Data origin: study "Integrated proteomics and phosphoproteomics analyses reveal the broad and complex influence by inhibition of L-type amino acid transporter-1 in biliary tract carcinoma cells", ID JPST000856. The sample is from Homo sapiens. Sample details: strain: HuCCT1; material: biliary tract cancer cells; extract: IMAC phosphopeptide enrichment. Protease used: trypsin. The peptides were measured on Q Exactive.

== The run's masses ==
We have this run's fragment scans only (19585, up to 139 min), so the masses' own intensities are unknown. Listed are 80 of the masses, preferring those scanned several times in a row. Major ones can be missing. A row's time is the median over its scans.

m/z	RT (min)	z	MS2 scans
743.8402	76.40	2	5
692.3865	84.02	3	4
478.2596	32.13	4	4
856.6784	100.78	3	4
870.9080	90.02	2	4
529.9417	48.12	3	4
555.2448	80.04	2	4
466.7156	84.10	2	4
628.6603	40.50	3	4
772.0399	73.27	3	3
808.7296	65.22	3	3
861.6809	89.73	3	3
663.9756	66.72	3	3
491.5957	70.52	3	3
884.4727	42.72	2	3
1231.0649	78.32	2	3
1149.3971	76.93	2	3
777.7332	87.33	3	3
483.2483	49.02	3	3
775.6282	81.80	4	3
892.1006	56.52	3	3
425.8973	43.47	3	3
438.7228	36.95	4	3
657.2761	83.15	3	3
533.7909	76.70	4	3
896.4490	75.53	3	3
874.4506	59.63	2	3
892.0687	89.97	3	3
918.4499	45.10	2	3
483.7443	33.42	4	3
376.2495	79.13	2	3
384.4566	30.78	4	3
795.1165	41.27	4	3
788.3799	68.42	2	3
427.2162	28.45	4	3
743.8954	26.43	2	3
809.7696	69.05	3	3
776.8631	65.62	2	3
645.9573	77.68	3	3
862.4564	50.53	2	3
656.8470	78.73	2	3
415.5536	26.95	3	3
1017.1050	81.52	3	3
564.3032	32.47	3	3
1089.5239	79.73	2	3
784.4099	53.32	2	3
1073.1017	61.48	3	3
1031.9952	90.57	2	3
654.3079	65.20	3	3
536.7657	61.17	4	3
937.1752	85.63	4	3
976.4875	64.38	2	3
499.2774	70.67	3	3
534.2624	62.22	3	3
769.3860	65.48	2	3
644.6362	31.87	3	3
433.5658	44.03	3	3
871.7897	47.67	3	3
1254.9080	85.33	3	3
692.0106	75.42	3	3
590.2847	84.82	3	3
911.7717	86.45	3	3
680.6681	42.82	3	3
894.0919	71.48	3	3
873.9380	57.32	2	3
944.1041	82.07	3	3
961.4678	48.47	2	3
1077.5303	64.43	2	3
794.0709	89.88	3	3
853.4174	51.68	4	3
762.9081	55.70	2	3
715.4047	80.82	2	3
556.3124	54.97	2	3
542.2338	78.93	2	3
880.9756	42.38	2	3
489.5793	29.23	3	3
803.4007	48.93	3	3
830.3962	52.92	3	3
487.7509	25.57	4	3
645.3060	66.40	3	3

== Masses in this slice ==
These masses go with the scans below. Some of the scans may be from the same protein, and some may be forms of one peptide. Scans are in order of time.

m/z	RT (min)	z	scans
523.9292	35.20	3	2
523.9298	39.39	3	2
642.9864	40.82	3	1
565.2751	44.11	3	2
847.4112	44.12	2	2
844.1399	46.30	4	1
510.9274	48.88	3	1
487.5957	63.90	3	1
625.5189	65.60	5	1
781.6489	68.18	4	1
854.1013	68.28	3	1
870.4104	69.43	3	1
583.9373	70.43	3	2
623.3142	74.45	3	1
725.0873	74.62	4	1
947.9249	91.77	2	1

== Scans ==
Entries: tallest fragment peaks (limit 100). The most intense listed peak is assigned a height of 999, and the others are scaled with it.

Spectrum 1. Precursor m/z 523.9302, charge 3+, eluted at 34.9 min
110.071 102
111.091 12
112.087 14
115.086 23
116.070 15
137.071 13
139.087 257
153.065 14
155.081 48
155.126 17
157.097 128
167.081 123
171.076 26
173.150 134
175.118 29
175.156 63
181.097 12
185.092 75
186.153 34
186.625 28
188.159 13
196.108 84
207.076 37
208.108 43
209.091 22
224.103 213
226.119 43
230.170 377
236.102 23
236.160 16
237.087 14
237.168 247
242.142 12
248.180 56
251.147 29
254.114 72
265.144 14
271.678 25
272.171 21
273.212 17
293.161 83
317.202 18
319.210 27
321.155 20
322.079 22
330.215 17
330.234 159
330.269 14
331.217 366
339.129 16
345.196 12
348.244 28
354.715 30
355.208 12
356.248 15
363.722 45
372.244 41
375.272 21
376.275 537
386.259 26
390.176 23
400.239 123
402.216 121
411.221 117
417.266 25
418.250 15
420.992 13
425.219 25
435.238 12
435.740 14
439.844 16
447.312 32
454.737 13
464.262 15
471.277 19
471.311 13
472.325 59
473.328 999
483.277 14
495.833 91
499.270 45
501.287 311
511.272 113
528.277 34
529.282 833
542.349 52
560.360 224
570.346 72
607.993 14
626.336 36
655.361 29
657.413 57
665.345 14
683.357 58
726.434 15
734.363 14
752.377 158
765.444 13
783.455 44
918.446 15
Assignment: [TMT6plex]-M[Oxidation]SQPGS[Phospho]PSPK[TMT6plex]
Match confidence: very likely, 95%
Protein: Chromodomain-helicase-DNA-binding protein 4 (CHD4, Q14839)
Matched peaks: intact tag (230.170) | y2 2+ (237.168) | y3-H2O 2+ (271.678) | y3-NH3 2+ (272.171) | internal PGS[Phospho] (322.079) | y5-H3PO4 2+ (363.722) | y1 (376.275) | b2-CH4SO (400.239) | y2 (473.328) | y3-H2O (542.349) | y3 (560.360) | y4 (657.413) | y5-H3PO4 (726.434) | y6-H3PO4 (783.455)

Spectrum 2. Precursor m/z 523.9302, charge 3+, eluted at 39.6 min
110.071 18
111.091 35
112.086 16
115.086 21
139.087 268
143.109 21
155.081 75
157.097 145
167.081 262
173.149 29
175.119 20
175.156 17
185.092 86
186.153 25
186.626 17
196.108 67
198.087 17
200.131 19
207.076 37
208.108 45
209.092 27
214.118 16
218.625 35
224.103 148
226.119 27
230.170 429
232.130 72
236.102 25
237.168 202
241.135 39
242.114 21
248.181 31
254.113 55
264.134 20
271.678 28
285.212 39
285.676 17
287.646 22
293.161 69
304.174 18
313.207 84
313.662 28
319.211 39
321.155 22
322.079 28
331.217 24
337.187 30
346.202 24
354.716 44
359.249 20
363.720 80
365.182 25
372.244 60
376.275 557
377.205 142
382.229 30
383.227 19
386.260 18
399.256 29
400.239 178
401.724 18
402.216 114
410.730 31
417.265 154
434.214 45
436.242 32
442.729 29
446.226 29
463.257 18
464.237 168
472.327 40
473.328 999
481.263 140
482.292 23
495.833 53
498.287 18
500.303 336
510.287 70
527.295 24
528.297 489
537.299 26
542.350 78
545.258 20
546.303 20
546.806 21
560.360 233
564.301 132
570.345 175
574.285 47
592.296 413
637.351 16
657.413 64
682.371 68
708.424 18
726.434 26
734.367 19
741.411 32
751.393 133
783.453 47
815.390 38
Same precursor as scan 1, but 5 min later. The peaks in common include that scan's y1, y2, y2 2+, y3 and y4.
Assignment: [TMT6plex]-M[Oxidation]SQPGS[Phospho]PSPK[TMT6plex]
Match confidence: near certain, 99%
Protein: Chromodomain-helicase-DNA-binding protein 4 (CHD4, Q14839)
Matched peaks: intact tag (230.170) | y2 2+ (237.168) | y3-H2O 2+ (271.678) | internal PGS[Phospho] (322.079) | y1-NH3 (359.249) | y5-H3PO4 2+ (363.720) | y1 (376.275) | b1 (377.205) | b2-CH4SO (400.239) | a2 (436.242) | b2-H2O (446.226) | b2 (464.237) | y2 (473.328) | b3-CH4SO (528.297) | y3-H2O (542.350) | y8-NH3 2+ (545.258) | y3 (560.360) | a3 (564.301) | b3-H2O (574.285) | b3 (592.296) | y4 (657.413) | b5-CH4SO (682.371) | y5-H3PO4 (726.434) | y6-H3PO4 (783.453) | b6-H3PO4 (815.390)

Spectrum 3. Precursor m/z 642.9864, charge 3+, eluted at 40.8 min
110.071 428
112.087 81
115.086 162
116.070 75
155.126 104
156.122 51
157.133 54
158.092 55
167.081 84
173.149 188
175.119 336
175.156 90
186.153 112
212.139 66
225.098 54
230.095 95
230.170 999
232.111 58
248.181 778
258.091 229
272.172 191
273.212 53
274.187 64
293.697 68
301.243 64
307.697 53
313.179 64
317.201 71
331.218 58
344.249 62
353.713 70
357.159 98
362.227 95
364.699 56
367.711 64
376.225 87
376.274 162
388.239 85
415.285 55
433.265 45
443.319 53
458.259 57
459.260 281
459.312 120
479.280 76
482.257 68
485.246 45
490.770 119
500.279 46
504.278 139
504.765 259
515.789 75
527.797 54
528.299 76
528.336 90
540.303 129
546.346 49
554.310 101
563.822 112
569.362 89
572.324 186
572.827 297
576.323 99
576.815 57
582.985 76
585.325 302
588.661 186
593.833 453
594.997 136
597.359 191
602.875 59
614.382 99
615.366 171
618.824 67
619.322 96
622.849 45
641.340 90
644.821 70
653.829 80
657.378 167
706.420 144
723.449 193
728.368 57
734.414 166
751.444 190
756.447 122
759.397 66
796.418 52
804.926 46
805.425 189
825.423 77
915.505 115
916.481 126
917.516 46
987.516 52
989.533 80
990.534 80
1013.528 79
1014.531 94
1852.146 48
Assignment: [TMT6plex]-VREHPC[Carbamidomethyl]VES[Phospho]M[Oxidation]K[TMT6plex] at M+1
Match confidence: toss-up, 40%
Protein: TGF-beta receptor type-2 (TGFBR2, P37173), if the peptide is right
Matched peaks: imm. H (110.071) | imm. R-NH3 (112.087) | intact tag (230.170) | a1 (301.243) | b3 2+ (307.697) | b4-NH3 2+ (367.711) | b4 2+ (376.225) | y1 (376.274) | y2-CH4SO (459.312) | b6 2+ (504.765) | b7 2+ (554.310) | b3-NH3 (597.359) | b3 (614.382) | b8 2+ (618.824) | b8 2+ M+1 (619.322) | a4 (723.449) | b4-NH3 (734.414) | b4 (751.444)

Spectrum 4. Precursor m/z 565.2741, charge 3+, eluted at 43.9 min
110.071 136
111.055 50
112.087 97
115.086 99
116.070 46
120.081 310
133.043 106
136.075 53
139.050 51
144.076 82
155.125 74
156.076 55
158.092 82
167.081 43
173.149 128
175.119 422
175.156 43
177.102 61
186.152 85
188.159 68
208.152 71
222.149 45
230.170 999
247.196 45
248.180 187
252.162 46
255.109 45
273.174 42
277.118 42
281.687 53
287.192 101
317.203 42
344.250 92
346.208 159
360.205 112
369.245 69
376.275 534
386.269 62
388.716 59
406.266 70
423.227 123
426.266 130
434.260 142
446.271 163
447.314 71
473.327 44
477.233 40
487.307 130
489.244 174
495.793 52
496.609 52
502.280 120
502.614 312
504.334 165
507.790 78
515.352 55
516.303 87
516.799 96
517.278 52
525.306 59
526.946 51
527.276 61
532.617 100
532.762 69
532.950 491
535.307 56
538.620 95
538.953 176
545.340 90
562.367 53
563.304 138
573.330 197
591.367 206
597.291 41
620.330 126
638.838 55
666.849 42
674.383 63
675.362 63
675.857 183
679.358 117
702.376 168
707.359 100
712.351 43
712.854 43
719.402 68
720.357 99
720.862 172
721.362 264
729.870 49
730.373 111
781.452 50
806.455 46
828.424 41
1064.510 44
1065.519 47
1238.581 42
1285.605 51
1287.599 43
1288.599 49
Assignment: [TMT6plex]-RGFEGS[Phospho]C[Carbamidomethyl]SQK[TMT6plex]
Match confidence: near certain, 99%
Protein: 17S U2 SnRNP complex component HTATSF1 (HTATSF1, O43719)
Matched peaks: imm. R-NH3 (112.087) | imm. F (120.081) | imm. C(cam) (133.043) | b2 2+ (222.149) | intact tag (230.170) | b4 2+ (360.205) | y1 (376.275) | b1 (386.269) | b5 2+ (388.716) | b6-H3PO4 2+ (423.227) | b2-NH3 (426.266) | y2-NH3 (487.307) | y2 (504.334) | precursor-H3PO4 3+ (532.617) | a3 (562.367) | b3-NH3 (573.330) | y3 (591.367) | b4-NH3 (702.376) | b4 (719.402)

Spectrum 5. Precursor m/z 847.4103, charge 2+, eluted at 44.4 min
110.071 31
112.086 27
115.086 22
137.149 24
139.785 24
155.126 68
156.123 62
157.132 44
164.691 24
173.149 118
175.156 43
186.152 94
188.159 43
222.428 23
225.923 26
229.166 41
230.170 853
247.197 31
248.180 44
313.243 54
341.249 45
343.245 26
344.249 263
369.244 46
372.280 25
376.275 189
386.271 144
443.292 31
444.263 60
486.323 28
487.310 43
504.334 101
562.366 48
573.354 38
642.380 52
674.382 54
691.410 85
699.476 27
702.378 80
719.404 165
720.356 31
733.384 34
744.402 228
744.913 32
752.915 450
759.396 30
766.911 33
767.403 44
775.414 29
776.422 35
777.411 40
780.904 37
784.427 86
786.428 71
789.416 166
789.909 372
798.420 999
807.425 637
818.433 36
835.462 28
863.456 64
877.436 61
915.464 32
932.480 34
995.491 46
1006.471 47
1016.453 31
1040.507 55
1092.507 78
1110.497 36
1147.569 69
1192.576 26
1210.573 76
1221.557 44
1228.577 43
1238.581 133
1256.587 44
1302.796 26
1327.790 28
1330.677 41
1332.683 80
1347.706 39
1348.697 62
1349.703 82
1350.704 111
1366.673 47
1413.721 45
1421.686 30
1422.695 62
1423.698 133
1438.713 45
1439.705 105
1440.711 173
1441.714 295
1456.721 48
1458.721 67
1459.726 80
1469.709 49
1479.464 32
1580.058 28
The same neutral mass as scan 4, in a different charge state. A modification may sit on another residue here, which would move the fragments between the two sites. Shared peaks include scan 4's b1, b4, y1 and y2.
Assignment: [TMT6plex]-RGFEGSC[Carbamidomethyl]S[Phospho]QK[TMT6plex]
Match confidence: near certain, 98%
Protein: 17S U2 SnRNP complex component HTATSF1 (HTATSF1, O43719)
Matched peaks: imm. R-NH3 (112.086) | intact tag (230.170) | y1 (376.275) | b1 (386.271) | b2 (443.292) | y2-H2O (486.323) | y2-NH3 (487.310) | y2 (504.334) | a3 (562.366) | y3-H3PO4 (573.354) | a4 (691.410) | b4-NH3 (702.378) | b4 (719.404) | y4-H3PO4 (733.384) | b5-NH3 (759.396) | b5 (776.422) | precursor-H3PO4 2+ (798.420) | a6 (835.462) | b6 (863.456) | y6-H3PO4 (877.436) | b8-H3PO4 (1092.507) | y9-H3PO4 (1210.573)

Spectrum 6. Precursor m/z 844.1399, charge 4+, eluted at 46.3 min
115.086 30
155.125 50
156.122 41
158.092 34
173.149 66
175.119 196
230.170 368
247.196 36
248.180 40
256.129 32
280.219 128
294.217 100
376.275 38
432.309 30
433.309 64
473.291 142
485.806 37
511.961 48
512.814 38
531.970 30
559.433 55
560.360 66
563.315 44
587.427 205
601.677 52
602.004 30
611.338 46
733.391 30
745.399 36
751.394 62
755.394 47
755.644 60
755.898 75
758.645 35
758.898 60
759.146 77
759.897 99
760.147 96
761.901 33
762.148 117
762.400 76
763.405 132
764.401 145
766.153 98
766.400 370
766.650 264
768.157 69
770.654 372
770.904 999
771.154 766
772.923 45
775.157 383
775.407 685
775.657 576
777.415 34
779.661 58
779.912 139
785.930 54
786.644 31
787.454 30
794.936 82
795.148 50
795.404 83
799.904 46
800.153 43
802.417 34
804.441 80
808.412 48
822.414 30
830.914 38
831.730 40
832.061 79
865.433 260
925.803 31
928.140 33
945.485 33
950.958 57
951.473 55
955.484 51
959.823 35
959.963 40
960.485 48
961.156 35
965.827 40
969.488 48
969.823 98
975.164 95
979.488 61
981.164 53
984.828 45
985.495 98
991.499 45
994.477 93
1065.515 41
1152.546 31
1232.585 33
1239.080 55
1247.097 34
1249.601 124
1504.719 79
Assignment: [TMT6plex]-K[TMT6plex]PS[Phospho]GGSS[Phospho]RGNS[Phospho]RPGTPSAEGGSTSSTLR
Match confidence: long shot, 30%
Alternatives: [TMT6plex]-K[TMT6plex]PS[Phospho]GGS[Phospho]SRGNS[Phospho]RPGTPSAEGGSTSSTLR [long shot, 25%]; [TMT6plex]-K[TMT6plex]PS[Phospho]GGS[Phospho]S[Phospho]RGNSRPGTPSAEGGSTSSTLR [long shot, 20%]; [TMT6plex]-K[TMT6plex]PSGGS[Phospho]S[Phospho]RGNS[Phospho]RPGTPSAEGGSTSSTLR [long shot, 10%]
The doubt is over which residue is modified.
Protein: General transcription factor IIF subunit 1 (GTF2F1, P35269)
Matched peaks for the first candidate: y1-NH3 (158.092) | y1 (175.119) | intact tag (230.170) | b1 2+ (294.217) | a1 (559.433) | y5 (563.315) | b1 (587.427) | y7 (751.394) | y8 (808.412) | y17 2+ (830.914) | y9 (865.433) | y20-H3PO4 2+ (950.958) | y10 (994.477) | y11 (1065.515) | y12 (1152.546) | y13 (1249.601) | y16 (1504.719)

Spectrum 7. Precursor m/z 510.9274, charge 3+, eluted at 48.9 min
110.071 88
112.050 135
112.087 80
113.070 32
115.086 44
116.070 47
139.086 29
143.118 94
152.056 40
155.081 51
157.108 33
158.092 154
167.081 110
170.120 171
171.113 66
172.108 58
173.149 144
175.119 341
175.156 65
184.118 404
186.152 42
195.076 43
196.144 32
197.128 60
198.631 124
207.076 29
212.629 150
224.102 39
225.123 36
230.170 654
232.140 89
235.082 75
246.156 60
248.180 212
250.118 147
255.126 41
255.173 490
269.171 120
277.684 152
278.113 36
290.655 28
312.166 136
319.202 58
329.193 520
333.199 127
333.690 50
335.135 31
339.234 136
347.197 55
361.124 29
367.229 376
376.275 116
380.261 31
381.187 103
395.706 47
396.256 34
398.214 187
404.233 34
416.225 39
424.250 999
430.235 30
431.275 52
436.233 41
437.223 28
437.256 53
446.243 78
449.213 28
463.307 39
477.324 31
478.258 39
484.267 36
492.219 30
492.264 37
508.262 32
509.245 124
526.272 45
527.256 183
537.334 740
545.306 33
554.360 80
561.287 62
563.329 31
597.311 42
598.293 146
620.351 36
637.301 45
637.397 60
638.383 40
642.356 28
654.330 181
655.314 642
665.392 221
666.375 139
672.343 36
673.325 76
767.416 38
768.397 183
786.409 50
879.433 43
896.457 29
Assignment: [TMT6plex]-HGLQLGAQS[Phospho]PGR at M+1
Match confidence: very likely, 90%
Protein: Zinc finger protein 687 (ZNF687, Q8N1G0)
Matched peaks: imm. H (110.071) | imm. R-NH3 (112.087) | internal GL-CO (143.118) | internal PG (155.081) | y1-H2O (157.108) | y1-NH3 (158.092) | internal GL (171.113) | y1 (175.119) | b1 2+ (184.118) | b2 2+ (212.629) | intact tag (230.170) | y2 (232.140) | b3 2+ (269.171) | y3-NH3 (312.166) | y3 (329.193) | b4 2+ (333.199) | a1 (339.234) | b1 (367.229) | a2 (396.256) | y4-H3PO4 (398.214) | b2 (424.250) | y5-H3PO4 (526.272) | b3 (537.334) | y6-H3PO4 (597.311) | a4 (637.397) | y7-H3PO4 (654.330) | b4 (665.392) | y8-H3PO4 (767.416)

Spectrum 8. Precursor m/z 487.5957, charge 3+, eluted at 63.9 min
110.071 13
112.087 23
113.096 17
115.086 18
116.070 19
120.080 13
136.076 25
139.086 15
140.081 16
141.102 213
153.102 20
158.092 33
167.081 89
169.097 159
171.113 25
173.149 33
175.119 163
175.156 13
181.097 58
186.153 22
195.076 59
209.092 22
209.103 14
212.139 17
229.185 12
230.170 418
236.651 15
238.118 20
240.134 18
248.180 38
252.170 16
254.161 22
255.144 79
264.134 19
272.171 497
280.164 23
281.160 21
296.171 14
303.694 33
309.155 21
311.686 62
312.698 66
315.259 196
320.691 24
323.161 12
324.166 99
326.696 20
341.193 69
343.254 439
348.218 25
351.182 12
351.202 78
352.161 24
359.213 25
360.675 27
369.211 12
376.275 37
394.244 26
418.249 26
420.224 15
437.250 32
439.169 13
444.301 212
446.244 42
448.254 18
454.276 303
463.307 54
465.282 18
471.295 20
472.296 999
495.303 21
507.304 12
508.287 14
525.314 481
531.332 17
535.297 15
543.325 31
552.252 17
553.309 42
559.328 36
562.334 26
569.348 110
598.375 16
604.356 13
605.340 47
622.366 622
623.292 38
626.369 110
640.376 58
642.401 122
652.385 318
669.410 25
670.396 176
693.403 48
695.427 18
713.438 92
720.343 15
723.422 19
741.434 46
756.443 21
Assignment: [TMT6plex]-LEPTAPALS[Phospho]PR
Match confidence: near certain, 99%
Protein: LIM domain-containing protein ajuba (AJUBA, Q96IF1)
Matched peaks: imm. R-NH3 (112.087) | internal AP-CO (141.102) | y1-NH3 (158.092) | internal AP (169.097) | y1 (175.119) | intact tag (230.170) | internal APA (240.134) | y2-H2O (254.161) | y2-NH3 (255.144) | y2 (272.171) | y6-H3PO4 2+ (311.686) | a1 (315.259) | y3-H3PO4 (341.193) | b1 (343.254) | y6-NH3 2+ (352.161) | y6 2+ (360.675) | y3 (439.169) | a2 (444.301) | y4-H3PO4 (454.276) | b2 (472.296) | y5-H3PO4 (525.314) | y4 (552.252) | b3 (569.348) | y6-H3PO4 (622.366) | y5 (623.292) | a4 (642.401) | b4-H2O (652.385) | b4 (670.396) | y7-H3PO4 (693.403) | a5 (713.438) | y6 (720.343) | b5-H2O (723.422) | b5 (741.434)

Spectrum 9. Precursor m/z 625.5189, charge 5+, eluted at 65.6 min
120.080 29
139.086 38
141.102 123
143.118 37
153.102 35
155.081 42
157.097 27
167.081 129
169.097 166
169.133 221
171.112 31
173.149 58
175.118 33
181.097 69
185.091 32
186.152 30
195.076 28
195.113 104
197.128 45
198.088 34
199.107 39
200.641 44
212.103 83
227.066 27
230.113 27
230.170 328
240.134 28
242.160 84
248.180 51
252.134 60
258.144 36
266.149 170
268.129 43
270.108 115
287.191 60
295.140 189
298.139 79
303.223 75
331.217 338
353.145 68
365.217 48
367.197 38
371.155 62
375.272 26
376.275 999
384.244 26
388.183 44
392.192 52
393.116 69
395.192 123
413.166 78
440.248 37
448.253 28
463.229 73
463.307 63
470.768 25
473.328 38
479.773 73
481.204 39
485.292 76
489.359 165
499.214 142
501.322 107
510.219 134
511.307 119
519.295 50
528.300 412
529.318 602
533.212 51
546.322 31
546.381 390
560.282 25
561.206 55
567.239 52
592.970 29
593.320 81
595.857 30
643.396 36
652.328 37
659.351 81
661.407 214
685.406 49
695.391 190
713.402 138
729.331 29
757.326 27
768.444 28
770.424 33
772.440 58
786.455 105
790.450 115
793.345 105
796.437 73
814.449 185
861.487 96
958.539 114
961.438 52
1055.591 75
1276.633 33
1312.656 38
Assignment: [TMT6plex]-TPTPSTPGDTQPNT[Phospho]PAPVPPAEDGIK[TMT6plex]
Match confidence: very likely, 90%
Alternatives: [TMT6plex]-TPTPSTPGDT[Phospho]QPNTPAPVPPAEDGIK[TMT6plex] [long shot, 5%]
The doubt is over which residue is modified.
Protein: Chromodomain-helicase-DNA-binding protein 4 (CHD4, Q14839)
Matched peaks for the first candidate: internal PA-CO (141.102) | internal GI-CO (143.118) | internal PG (155.081) | internal PS-CO (157.097) | internal PS-H2O (167.081) | internal PA (169.097) | internal PV-CO (169.133) | internal GI (171.112) | internal PT-H2O (181.097) | internal PS (185.091) | internal PP (195.113) | internal PV (197.128) | internal PT (199.107) | internal PN (212.103) | internal TQ (230.113) | intact tag (230.170) | internal PAP (266.149) | internal PGD (270.108) | internal PAE (298.139) | a1 (303.223) | b1 (331.217) | internal PAPV (365.217) | internal TPGD (371.155) | y1 (376.275) | internal PNT[Phospho] (393.116) | internal PPAE (395.192) | internal PAED (413.166) | y7-H2O 2+ (470.768) | y7 2+ (479.773) | y2 (489.359) | internal PGDTQ (499.214) | a3 (501.322) | internal PPAED (510.219) | b3-H2O (511.307) | y8-H2O 2+ (519.295) | y8 2+ (528.300) | b3 (529.318) | y3 (546.381) | internal PNT[Phospho]PA (561.206) | internal PPAEDG (567.239) | y4-H2O (643.396) | y4 (661.407) | a5 (685.406) | b5-H2O (695.391) | b5 (713.402) | y5-H2O (772.440) | a6 (786.455) | y5 (790.450) | b6-H2O (796.437) | b6 (814.449) | y6 (861.487) | y7 (958.539) | y8 (1055.591) | b11 (1312.656)

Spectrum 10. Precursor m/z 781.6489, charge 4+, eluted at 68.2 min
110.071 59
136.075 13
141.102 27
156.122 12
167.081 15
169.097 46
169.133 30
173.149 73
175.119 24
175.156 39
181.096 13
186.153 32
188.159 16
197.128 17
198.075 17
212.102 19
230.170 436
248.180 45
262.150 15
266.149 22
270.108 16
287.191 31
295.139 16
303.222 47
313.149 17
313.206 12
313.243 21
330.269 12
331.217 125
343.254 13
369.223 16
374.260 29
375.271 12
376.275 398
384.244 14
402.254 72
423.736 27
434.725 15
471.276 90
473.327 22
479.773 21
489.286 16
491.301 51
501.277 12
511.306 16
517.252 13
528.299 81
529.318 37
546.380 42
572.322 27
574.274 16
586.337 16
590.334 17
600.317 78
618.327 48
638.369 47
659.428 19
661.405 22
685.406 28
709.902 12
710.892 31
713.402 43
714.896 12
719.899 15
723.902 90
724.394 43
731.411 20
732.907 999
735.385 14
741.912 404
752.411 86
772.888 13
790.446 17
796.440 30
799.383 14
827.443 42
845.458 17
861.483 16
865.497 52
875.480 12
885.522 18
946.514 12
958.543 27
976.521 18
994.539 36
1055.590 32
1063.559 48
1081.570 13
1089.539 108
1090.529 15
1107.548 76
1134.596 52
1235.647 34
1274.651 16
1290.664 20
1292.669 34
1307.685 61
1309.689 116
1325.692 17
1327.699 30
Same neutral mass as scan 9, in a different charge state, but 3 min later. A modification may sit on another residue here, which would move the fragments between the two sites. The peaks in common include scan 9's y3, y4, y5, y6, y7, y7 2+, y8 and y8 2+.
Assignment: [TMT6plex]-TPTPST[Phospho]PGDTQPNTPAPVPPAEDGIK[TMT6plex]
Match confidence: toss-up, 55%
Alternatives: [TMT6plex]-TPTPSTPGDTQPNT[Phospho]PAPVPPAEDGIK[TMT6plex] [long shot, 20%]; [TMT6plex]-TPTPSTPGDT[Phospho]QPNTPAPVPPAEDGIK[TMT6plex] [long shot, 10%]
The doubt is over which residue is modified.
Protein: Chromodomain-helicase-DNA-binding protein 4 (CHD4, Q14839)
Matched peaks for the first candidate: intact tag (230.170) | a1 (303.222) | b1 (331.217) | y1 (376.275) | y7 2+ (479.773) | b3-H2O (511.306) | y8 2+ (528.299) | b3 (529.318) | y3 (546.380) | y4 (661.405) | a5 (685.406) | b5 (713.402) | y13-NH3 2+ (752.411) | y5 (790.446) | b6-H3PO4 (796.440) | y6 (861.483) | y7 (958.543) | y8 (1055.590)

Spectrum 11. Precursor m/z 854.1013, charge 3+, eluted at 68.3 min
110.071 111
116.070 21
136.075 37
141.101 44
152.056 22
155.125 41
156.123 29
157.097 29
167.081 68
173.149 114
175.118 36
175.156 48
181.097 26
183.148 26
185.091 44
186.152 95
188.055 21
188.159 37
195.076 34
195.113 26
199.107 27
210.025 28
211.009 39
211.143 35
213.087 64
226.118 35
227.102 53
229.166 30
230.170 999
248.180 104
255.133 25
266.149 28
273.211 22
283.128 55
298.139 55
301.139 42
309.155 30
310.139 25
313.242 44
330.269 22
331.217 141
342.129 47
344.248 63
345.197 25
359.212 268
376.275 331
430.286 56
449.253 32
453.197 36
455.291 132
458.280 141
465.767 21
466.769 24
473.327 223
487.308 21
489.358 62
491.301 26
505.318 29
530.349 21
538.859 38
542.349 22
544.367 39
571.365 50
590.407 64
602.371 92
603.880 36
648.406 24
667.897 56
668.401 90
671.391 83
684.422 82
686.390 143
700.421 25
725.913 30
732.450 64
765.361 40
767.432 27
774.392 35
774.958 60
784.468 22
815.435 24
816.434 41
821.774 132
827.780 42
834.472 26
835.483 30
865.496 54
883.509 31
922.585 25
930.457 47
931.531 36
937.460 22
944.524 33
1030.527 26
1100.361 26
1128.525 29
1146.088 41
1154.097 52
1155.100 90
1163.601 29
Assignment: [TMT6plex]-EVLDEDT[Phospho]DEEK[TMT6plex]ETLK[TMT6plex]
Match confidence: near certain, 99%
Protein: Rab GTPase-activating protein 1 (RABGAP1, Q9Y3P9)
Matched peaks: intact tag (230.170) | a1 (331.217) | b1 (359.212) | y1 (376.275) | a2 (430.286) | b2 (458.280) | y2 (489.358) | y5 2+ (538.859) | b3 (571.365) | y3 (590.407) | y7 2+ (667.897) | y7 2+ M+1 (668.401) | b4 (686.390) | b5 (815.435) | b6 (930.457) | b8-H3PO4 (1128.525)

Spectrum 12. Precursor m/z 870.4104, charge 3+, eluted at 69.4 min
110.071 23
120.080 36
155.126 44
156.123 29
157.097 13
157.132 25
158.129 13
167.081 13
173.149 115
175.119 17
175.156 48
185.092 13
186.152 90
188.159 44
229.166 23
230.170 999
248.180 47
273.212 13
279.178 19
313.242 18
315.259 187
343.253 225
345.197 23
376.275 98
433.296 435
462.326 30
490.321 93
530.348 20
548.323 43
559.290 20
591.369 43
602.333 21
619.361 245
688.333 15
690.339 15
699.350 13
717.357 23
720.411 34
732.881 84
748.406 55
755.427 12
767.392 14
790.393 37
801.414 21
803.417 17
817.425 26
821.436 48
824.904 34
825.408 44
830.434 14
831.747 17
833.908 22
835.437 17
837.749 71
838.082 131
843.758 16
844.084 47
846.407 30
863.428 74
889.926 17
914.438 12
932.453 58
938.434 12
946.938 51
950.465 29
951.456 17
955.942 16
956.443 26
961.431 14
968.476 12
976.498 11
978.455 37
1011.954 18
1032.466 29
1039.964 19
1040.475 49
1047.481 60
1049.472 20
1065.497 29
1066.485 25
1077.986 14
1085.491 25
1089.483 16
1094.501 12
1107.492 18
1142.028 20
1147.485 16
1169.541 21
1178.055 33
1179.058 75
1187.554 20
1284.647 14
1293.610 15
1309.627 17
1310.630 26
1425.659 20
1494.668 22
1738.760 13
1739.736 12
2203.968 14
Assignment: [TMT6plex]-LFEES[Phospho]DDK[TMT6plex]EDEDADGK[TMT6plex]
Match confidence: near certain, 99%
Protein: 17S U2 SnRNP complex component HTATSF1 (HTATSF1, O43719)
Matched peaks: imm. F (120.080) | intact tag (230.170) | a1 (315.259) | b1 (343.253) | y1 (376.275) | y2 (433.296) | a2 (462.326) | b2 (490.321) | y3 (548.323) | a3 (591.369) | y4-NH3 (602.333) | b3 (619.361) | y5-NH3 (717.357) | a4 (720.411) | y9 2+ (732.881) | b4 (748.406) | b9-H3PO4 2+ (767.392) | y10 2+ (790.393) | b5-H3PO4 (817.425) | b10-H3PO4 2+ (824.904) | b10-H3PO4 2+ M+1 (825.408) | precursor-H3PO4 3+ (837.749) | precursor-H3PO4 3+ M+1 (838.082) | y6-NH3 (846.407) | y6 (863.428) | b6-H3PO4 (932.453) | b12-H3PO4 2+ (946.938) | y7-NH3 (961.431) | y7 (978.455) | b14-H3PO4 2+ (1039.964) | b7-H3PO4 (1047.481) | y8-H2O (1089.483) | y8 (1107.492)

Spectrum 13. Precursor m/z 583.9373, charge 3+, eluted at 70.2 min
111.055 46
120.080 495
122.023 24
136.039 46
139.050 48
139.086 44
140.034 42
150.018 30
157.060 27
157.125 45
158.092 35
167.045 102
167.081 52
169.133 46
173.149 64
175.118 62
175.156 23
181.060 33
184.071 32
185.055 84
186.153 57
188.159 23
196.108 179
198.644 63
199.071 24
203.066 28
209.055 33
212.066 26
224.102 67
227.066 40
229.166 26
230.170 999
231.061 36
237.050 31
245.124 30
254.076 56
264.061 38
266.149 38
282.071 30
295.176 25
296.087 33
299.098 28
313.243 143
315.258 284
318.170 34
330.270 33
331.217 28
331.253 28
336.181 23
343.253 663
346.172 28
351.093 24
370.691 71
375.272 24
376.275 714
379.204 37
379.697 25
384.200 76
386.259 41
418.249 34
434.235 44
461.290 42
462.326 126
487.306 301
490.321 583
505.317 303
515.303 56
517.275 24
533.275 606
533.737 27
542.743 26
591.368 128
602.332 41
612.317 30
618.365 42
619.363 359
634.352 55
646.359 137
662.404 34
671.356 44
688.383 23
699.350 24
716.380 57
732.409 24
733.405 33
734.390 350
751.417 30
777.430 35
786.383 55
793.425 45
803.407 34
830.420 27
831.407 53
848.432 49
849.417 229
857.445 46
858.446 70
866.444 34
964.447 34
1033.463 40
Assignment: [TMT6plex]-LFEDDDS[Phospho]NEK[TMT6plex]
Match confidence: near certain, 99%
Protein: 17S U2 SnRNP complex component HTATSF1 (HTATSF1, O43719)
Matched peaks: imm. F (120.080) | internal DD-CO (203.066) | intact tag (230.170) | internal DD (231.061) | a1 (315.258) | b1 (343.253) | y1 (376.275) | a2 (462.326) | y2-H2O (487.306) | b2 (490.321) | y2 (505.317) | a3 (591.368) | y3-NH3 (602.332) | b3 (619.363) | y4-H3PO4 (688.383) | b4-H2O (716.380) | b4 (734.390) | y5-H3PO4 (803.407) | b5-H2O (831.407) | b5 (849.417) | b6 (964.447) | b7-H3PO4 (1033.463)

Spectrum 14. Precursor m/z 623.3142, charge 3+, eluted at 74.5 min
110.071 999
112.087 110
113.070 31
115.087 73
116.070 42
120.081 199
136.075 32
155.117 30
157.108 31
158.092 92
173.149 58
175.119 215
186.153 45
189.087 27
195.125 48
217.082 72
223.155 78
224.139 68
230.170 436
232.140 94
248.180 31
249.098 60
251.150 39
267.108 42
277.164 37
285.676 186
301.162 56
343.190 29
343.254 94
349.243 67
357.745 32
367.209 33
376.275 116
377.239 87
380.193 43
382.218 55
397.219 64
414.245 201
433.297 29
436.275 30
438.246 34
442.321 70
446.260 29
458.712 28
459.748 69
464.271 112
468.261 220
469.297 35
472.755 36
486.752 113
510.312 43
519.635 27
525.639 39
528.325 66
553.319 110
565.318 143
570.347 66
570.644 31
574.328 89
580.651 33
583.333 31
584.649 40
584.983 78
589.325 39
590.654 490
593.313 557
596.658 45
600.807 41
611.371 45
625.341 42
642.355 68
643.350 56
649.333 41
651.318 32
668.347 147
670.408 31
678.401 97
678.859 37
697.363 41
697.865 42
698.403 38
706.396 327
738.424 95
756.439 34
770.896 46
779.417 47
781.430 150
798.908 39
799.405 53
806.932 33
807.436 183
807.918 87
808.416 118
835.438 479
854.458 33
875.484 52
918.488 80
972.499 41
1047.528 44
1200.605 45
Assignment: [TMT6plex]-FSELEHLDRLS[Phospho]GR
Match confidence: near certain, 99%
Protein: TGF-beta receptor type-2 (TGFBR2, P37173)
Matched peaks: imm. H (110.071) | imm. R-NH3 (112.087) | imm. F (120.081) | y1-H2O (157.108) | y1-NH3 (158.092) | y1 (175.119) | internal SE-CO (189.087) | internal SE (217.082) | internal HL-CO (223.155) | intact tag (230.170) | y2 (232.140) | internal EH-H2O (249.098) | internal HL (251.150) | internal EH (267.108) | y5-H3PO4 2+ (285.676) | y3-H3PO4 (301.162) | y6-H3PO4 2+ (343.190) | a1 (349.243) | b1 (377.239) | internal LEH (380.193) | y4-H3PO4 (414.245) | a2 (436.275) | b2-H2O (446.260) | b2 (464.271) | y8-H3PO4 2+ (468.261) | b6 2+ (486.752) | a3 (565.318) | y5-H3PO4 (570.347) | y10-H3PO4 2+ (589.325) | precursor-H3PO4 3+ (590.654) | b3 (593.313) | b8 2+ (600.807) | a4 (678.401) | b9 2+ (678.859) | y12-H3PO4 2+ (697.363) | y12-H3PO4 2+ M+1 (697.865) | b4 (706.396) | b5 (835.438) | b6 (972.499) | b8 (1200.605)

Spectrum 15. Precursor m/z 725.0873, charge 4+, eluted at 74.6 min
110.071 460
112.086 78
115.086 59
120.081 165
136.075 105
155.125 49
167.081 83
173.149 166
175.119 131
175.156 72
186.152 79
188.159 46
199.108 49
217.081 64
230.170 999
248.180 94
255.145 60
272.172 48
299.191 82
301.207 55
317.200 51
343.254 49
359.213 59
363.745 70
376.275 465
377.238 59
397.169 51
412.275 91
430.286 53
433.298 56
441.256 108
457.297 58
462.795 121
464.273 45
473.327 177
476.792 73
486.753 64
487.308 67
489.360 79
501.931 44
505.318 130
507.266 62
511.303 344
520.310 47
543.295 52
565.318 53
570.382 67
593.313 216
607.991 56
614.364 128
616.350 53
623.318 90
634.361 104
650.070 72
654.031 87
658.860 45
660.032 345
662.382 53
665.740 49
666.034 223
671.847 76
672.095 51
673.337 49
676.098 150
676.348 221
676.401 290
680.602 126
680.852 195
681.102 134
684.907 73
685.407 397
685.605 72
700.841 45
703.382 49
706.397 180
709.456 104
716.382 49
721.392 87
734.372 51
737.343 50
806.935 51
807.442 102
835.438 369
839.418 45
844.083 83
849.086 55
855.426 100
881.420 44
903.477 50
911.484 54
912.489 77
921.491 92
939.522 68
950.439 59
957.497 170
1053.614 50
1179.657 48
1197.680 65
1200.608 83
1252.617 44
Relative to scan 14, this peptide measures about 1029.40 Da heavier. Recurring here: scan 14's b1, b2, b3, b4, b5, b6 2+ and b8.
Assignment: [TMT6plex]-FSELEHLDRLS[Phospho]GRS[Phospho]C[Carbamidomethyl]SEEK[TMT6plex]
Match confidence: very likely, 85%
Alternatives: [TMT6plex]-FSELEHLDRLS[Phospho]GRSC[Carbamidomethyl]S[Phospho]EEK[TMT6plex] [long shot, 10%]
The doubt is over which residue is modified.
Protein: TGF-beta receptor type-2 (TGFBR2, P37173)
Matched peaks for the first candidate: imm. H (110.071) | imm. R-NH3 (112.086) | imm. F (120.081) | intact tag (230.170) | y1 (376.275) | b1 (377.238) | b2 (464.273) | b6 2+ (486.753) | y2-H2O (487.308) | y2 (505.318) | b7 2+ (543.295) | a3 (565.318) | b3 (593.313) | y3-H2O (616.350) | y3 (634.361) | y4-H2O (703.382) | b4 (706.397) | y4 (721.392) | a5 (807.442) | b5 (835.438) | y5 (881.420) | y6-H3PO4 (950.439) | b8 (1200.608)

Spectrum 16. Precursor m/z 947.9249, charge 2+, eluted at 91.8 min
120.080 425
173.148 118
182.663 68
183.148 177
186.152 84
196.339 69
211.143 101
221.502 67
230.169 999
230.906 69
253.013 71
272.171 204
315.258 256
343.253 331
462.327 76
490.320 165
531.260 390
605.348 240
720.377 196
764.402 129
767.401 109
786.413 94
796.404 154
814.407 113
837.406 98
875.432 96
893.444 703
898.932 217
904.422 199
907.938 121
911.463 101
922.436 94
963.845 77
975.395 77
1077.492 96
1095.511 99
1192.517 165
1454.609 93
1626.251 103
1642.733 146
Assignment: [TMT6plex]-LFDDS[Phospho]DERGTLGGFG
Match confidence: very likely, 90%
Protein: 17S U2 SnRNP complex component HTATSF1 (HTATSF1, O43719)
Matched peaks: imm. F (120.080) | intact tag (230.169) | a1 (315.258) | b1 (343.253) | a2 (462.327) | b2 (490.320) | b3 (605.348) | b4 (720.377) | y8 (764.402) | y9-H2O (875.432) | y9 (893.444) | precursor-H3PO4 2+ (898.932) | b6-H3PO4 (904.422) | y11-H3PO4 (1077.492) | y12-H3PO4 (1192.517) | y14-H3PO4 (1454.609)

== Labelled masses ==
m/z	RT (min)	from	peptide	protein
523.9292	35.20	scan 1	[TMT6plex]-M[Oxidation]SQPGS[Phospho]PSPK[TMT6plex]	CHD4
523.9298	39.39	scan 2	[TMT6plex]-M[Oxidation]SQPGS[Phospho]PSPK[TMT6plex]	CHD4
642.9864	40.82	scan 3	[TMT6plex]-VREHPC[Carbamidomethyl]VES[Phospho]M[Oxidation]K[TMT6plex] at M+1 (only a guess)	TGFBR2, if the peptide is right
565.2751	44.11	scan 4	[TMT6plex]-RGFEGS[Phospho]C[Carbamidomethyl]SQK[TMT6plex]	HTATSF1
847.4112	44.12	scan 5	[TMT6plex]-RGFEGSC[Carbamidomethyl]S[Phospho]QK[TMT6plex]	HTATSF1
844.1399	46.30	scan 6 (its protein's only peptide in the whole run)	[TMT6plex]-K[TMT6plex]PS[Phospho]GGSS[Phospho]RGNS[Phospho]RPGTPSAEGGSTSSTLR (site uncertain)	GTF2F1 (rests on one peptide)
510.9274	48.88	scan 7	[TMT6plex]-HGLQLGAQS[Phospho]PGR at M+1	ZNF687
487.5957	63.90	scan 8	[TMT6plex]-LEPTAPALS[Phospho]PR	AJUBA
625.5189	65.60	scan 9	[TMT6plex]-TPTPSTPGDTQPNT[Phospho]PAPVPPAEDGIK[TMT6plex] (site uncertain)	CHD4
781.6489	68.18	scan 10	[TMT6plex]-TPTPST[Phospho]PGDTQPNTPAPVPPAEDGIK[TMT6plex] (site uncertain)	CHD4
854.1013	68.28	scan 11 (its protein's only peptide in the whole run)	[TMT6plex]-EVLDEDT[Phospho]DEEK[TMT6plex]ETLK[TMT6plex]	RABGAP1 (rests on one peptide)
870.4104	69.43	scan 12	[TMT6plex]-LFEES[Phospho]DDK[TMT6plex]EDEDADGK[TMT6plex]	HTATSF1
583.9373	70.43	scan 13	[TMT6plex]-LFEDDDS[Phospho]NEK[TMT6plex]	HTATSF1
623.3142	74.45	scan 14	[TMT6plex]-FSELEHLDRLS[Phospho]GR	TGFBR2
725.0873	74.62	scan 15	[TMT6plex]-FSELEHLDRLS[Phospho]GRS[Phospho]C[Carbamidomethyl]SEEK[TMT6plex] (site uncertain)	TGFBR2
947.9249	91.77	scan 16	[TMT6plex]-LFDDS[Phospho]DERGTLGGFG	HTATSF1

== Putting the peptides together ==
- Scans 1, 2, 9 and 10: 2 peptides of Chromodomain-helicase-DNA-binding protein 4 (CHD4, Q14839). These scans cover residues 1530-1565 of its 1912 residues.
- Scans 4, 5, 12, 13 and 16: 4 peptides of 17S U2 SnRNP complex component HTATSF1 (HTATSF1, O43719). These scans cover residues 474-483, 672-687, 696-705 and 717-731 of its 755 residues.
- Scans 14 and 15: 2 peptides of TGF-beta receptor type-2 (TGFBR2, P37173). These scans cover residues 538-556 of its 567 residues. Scan 3 may belong here too.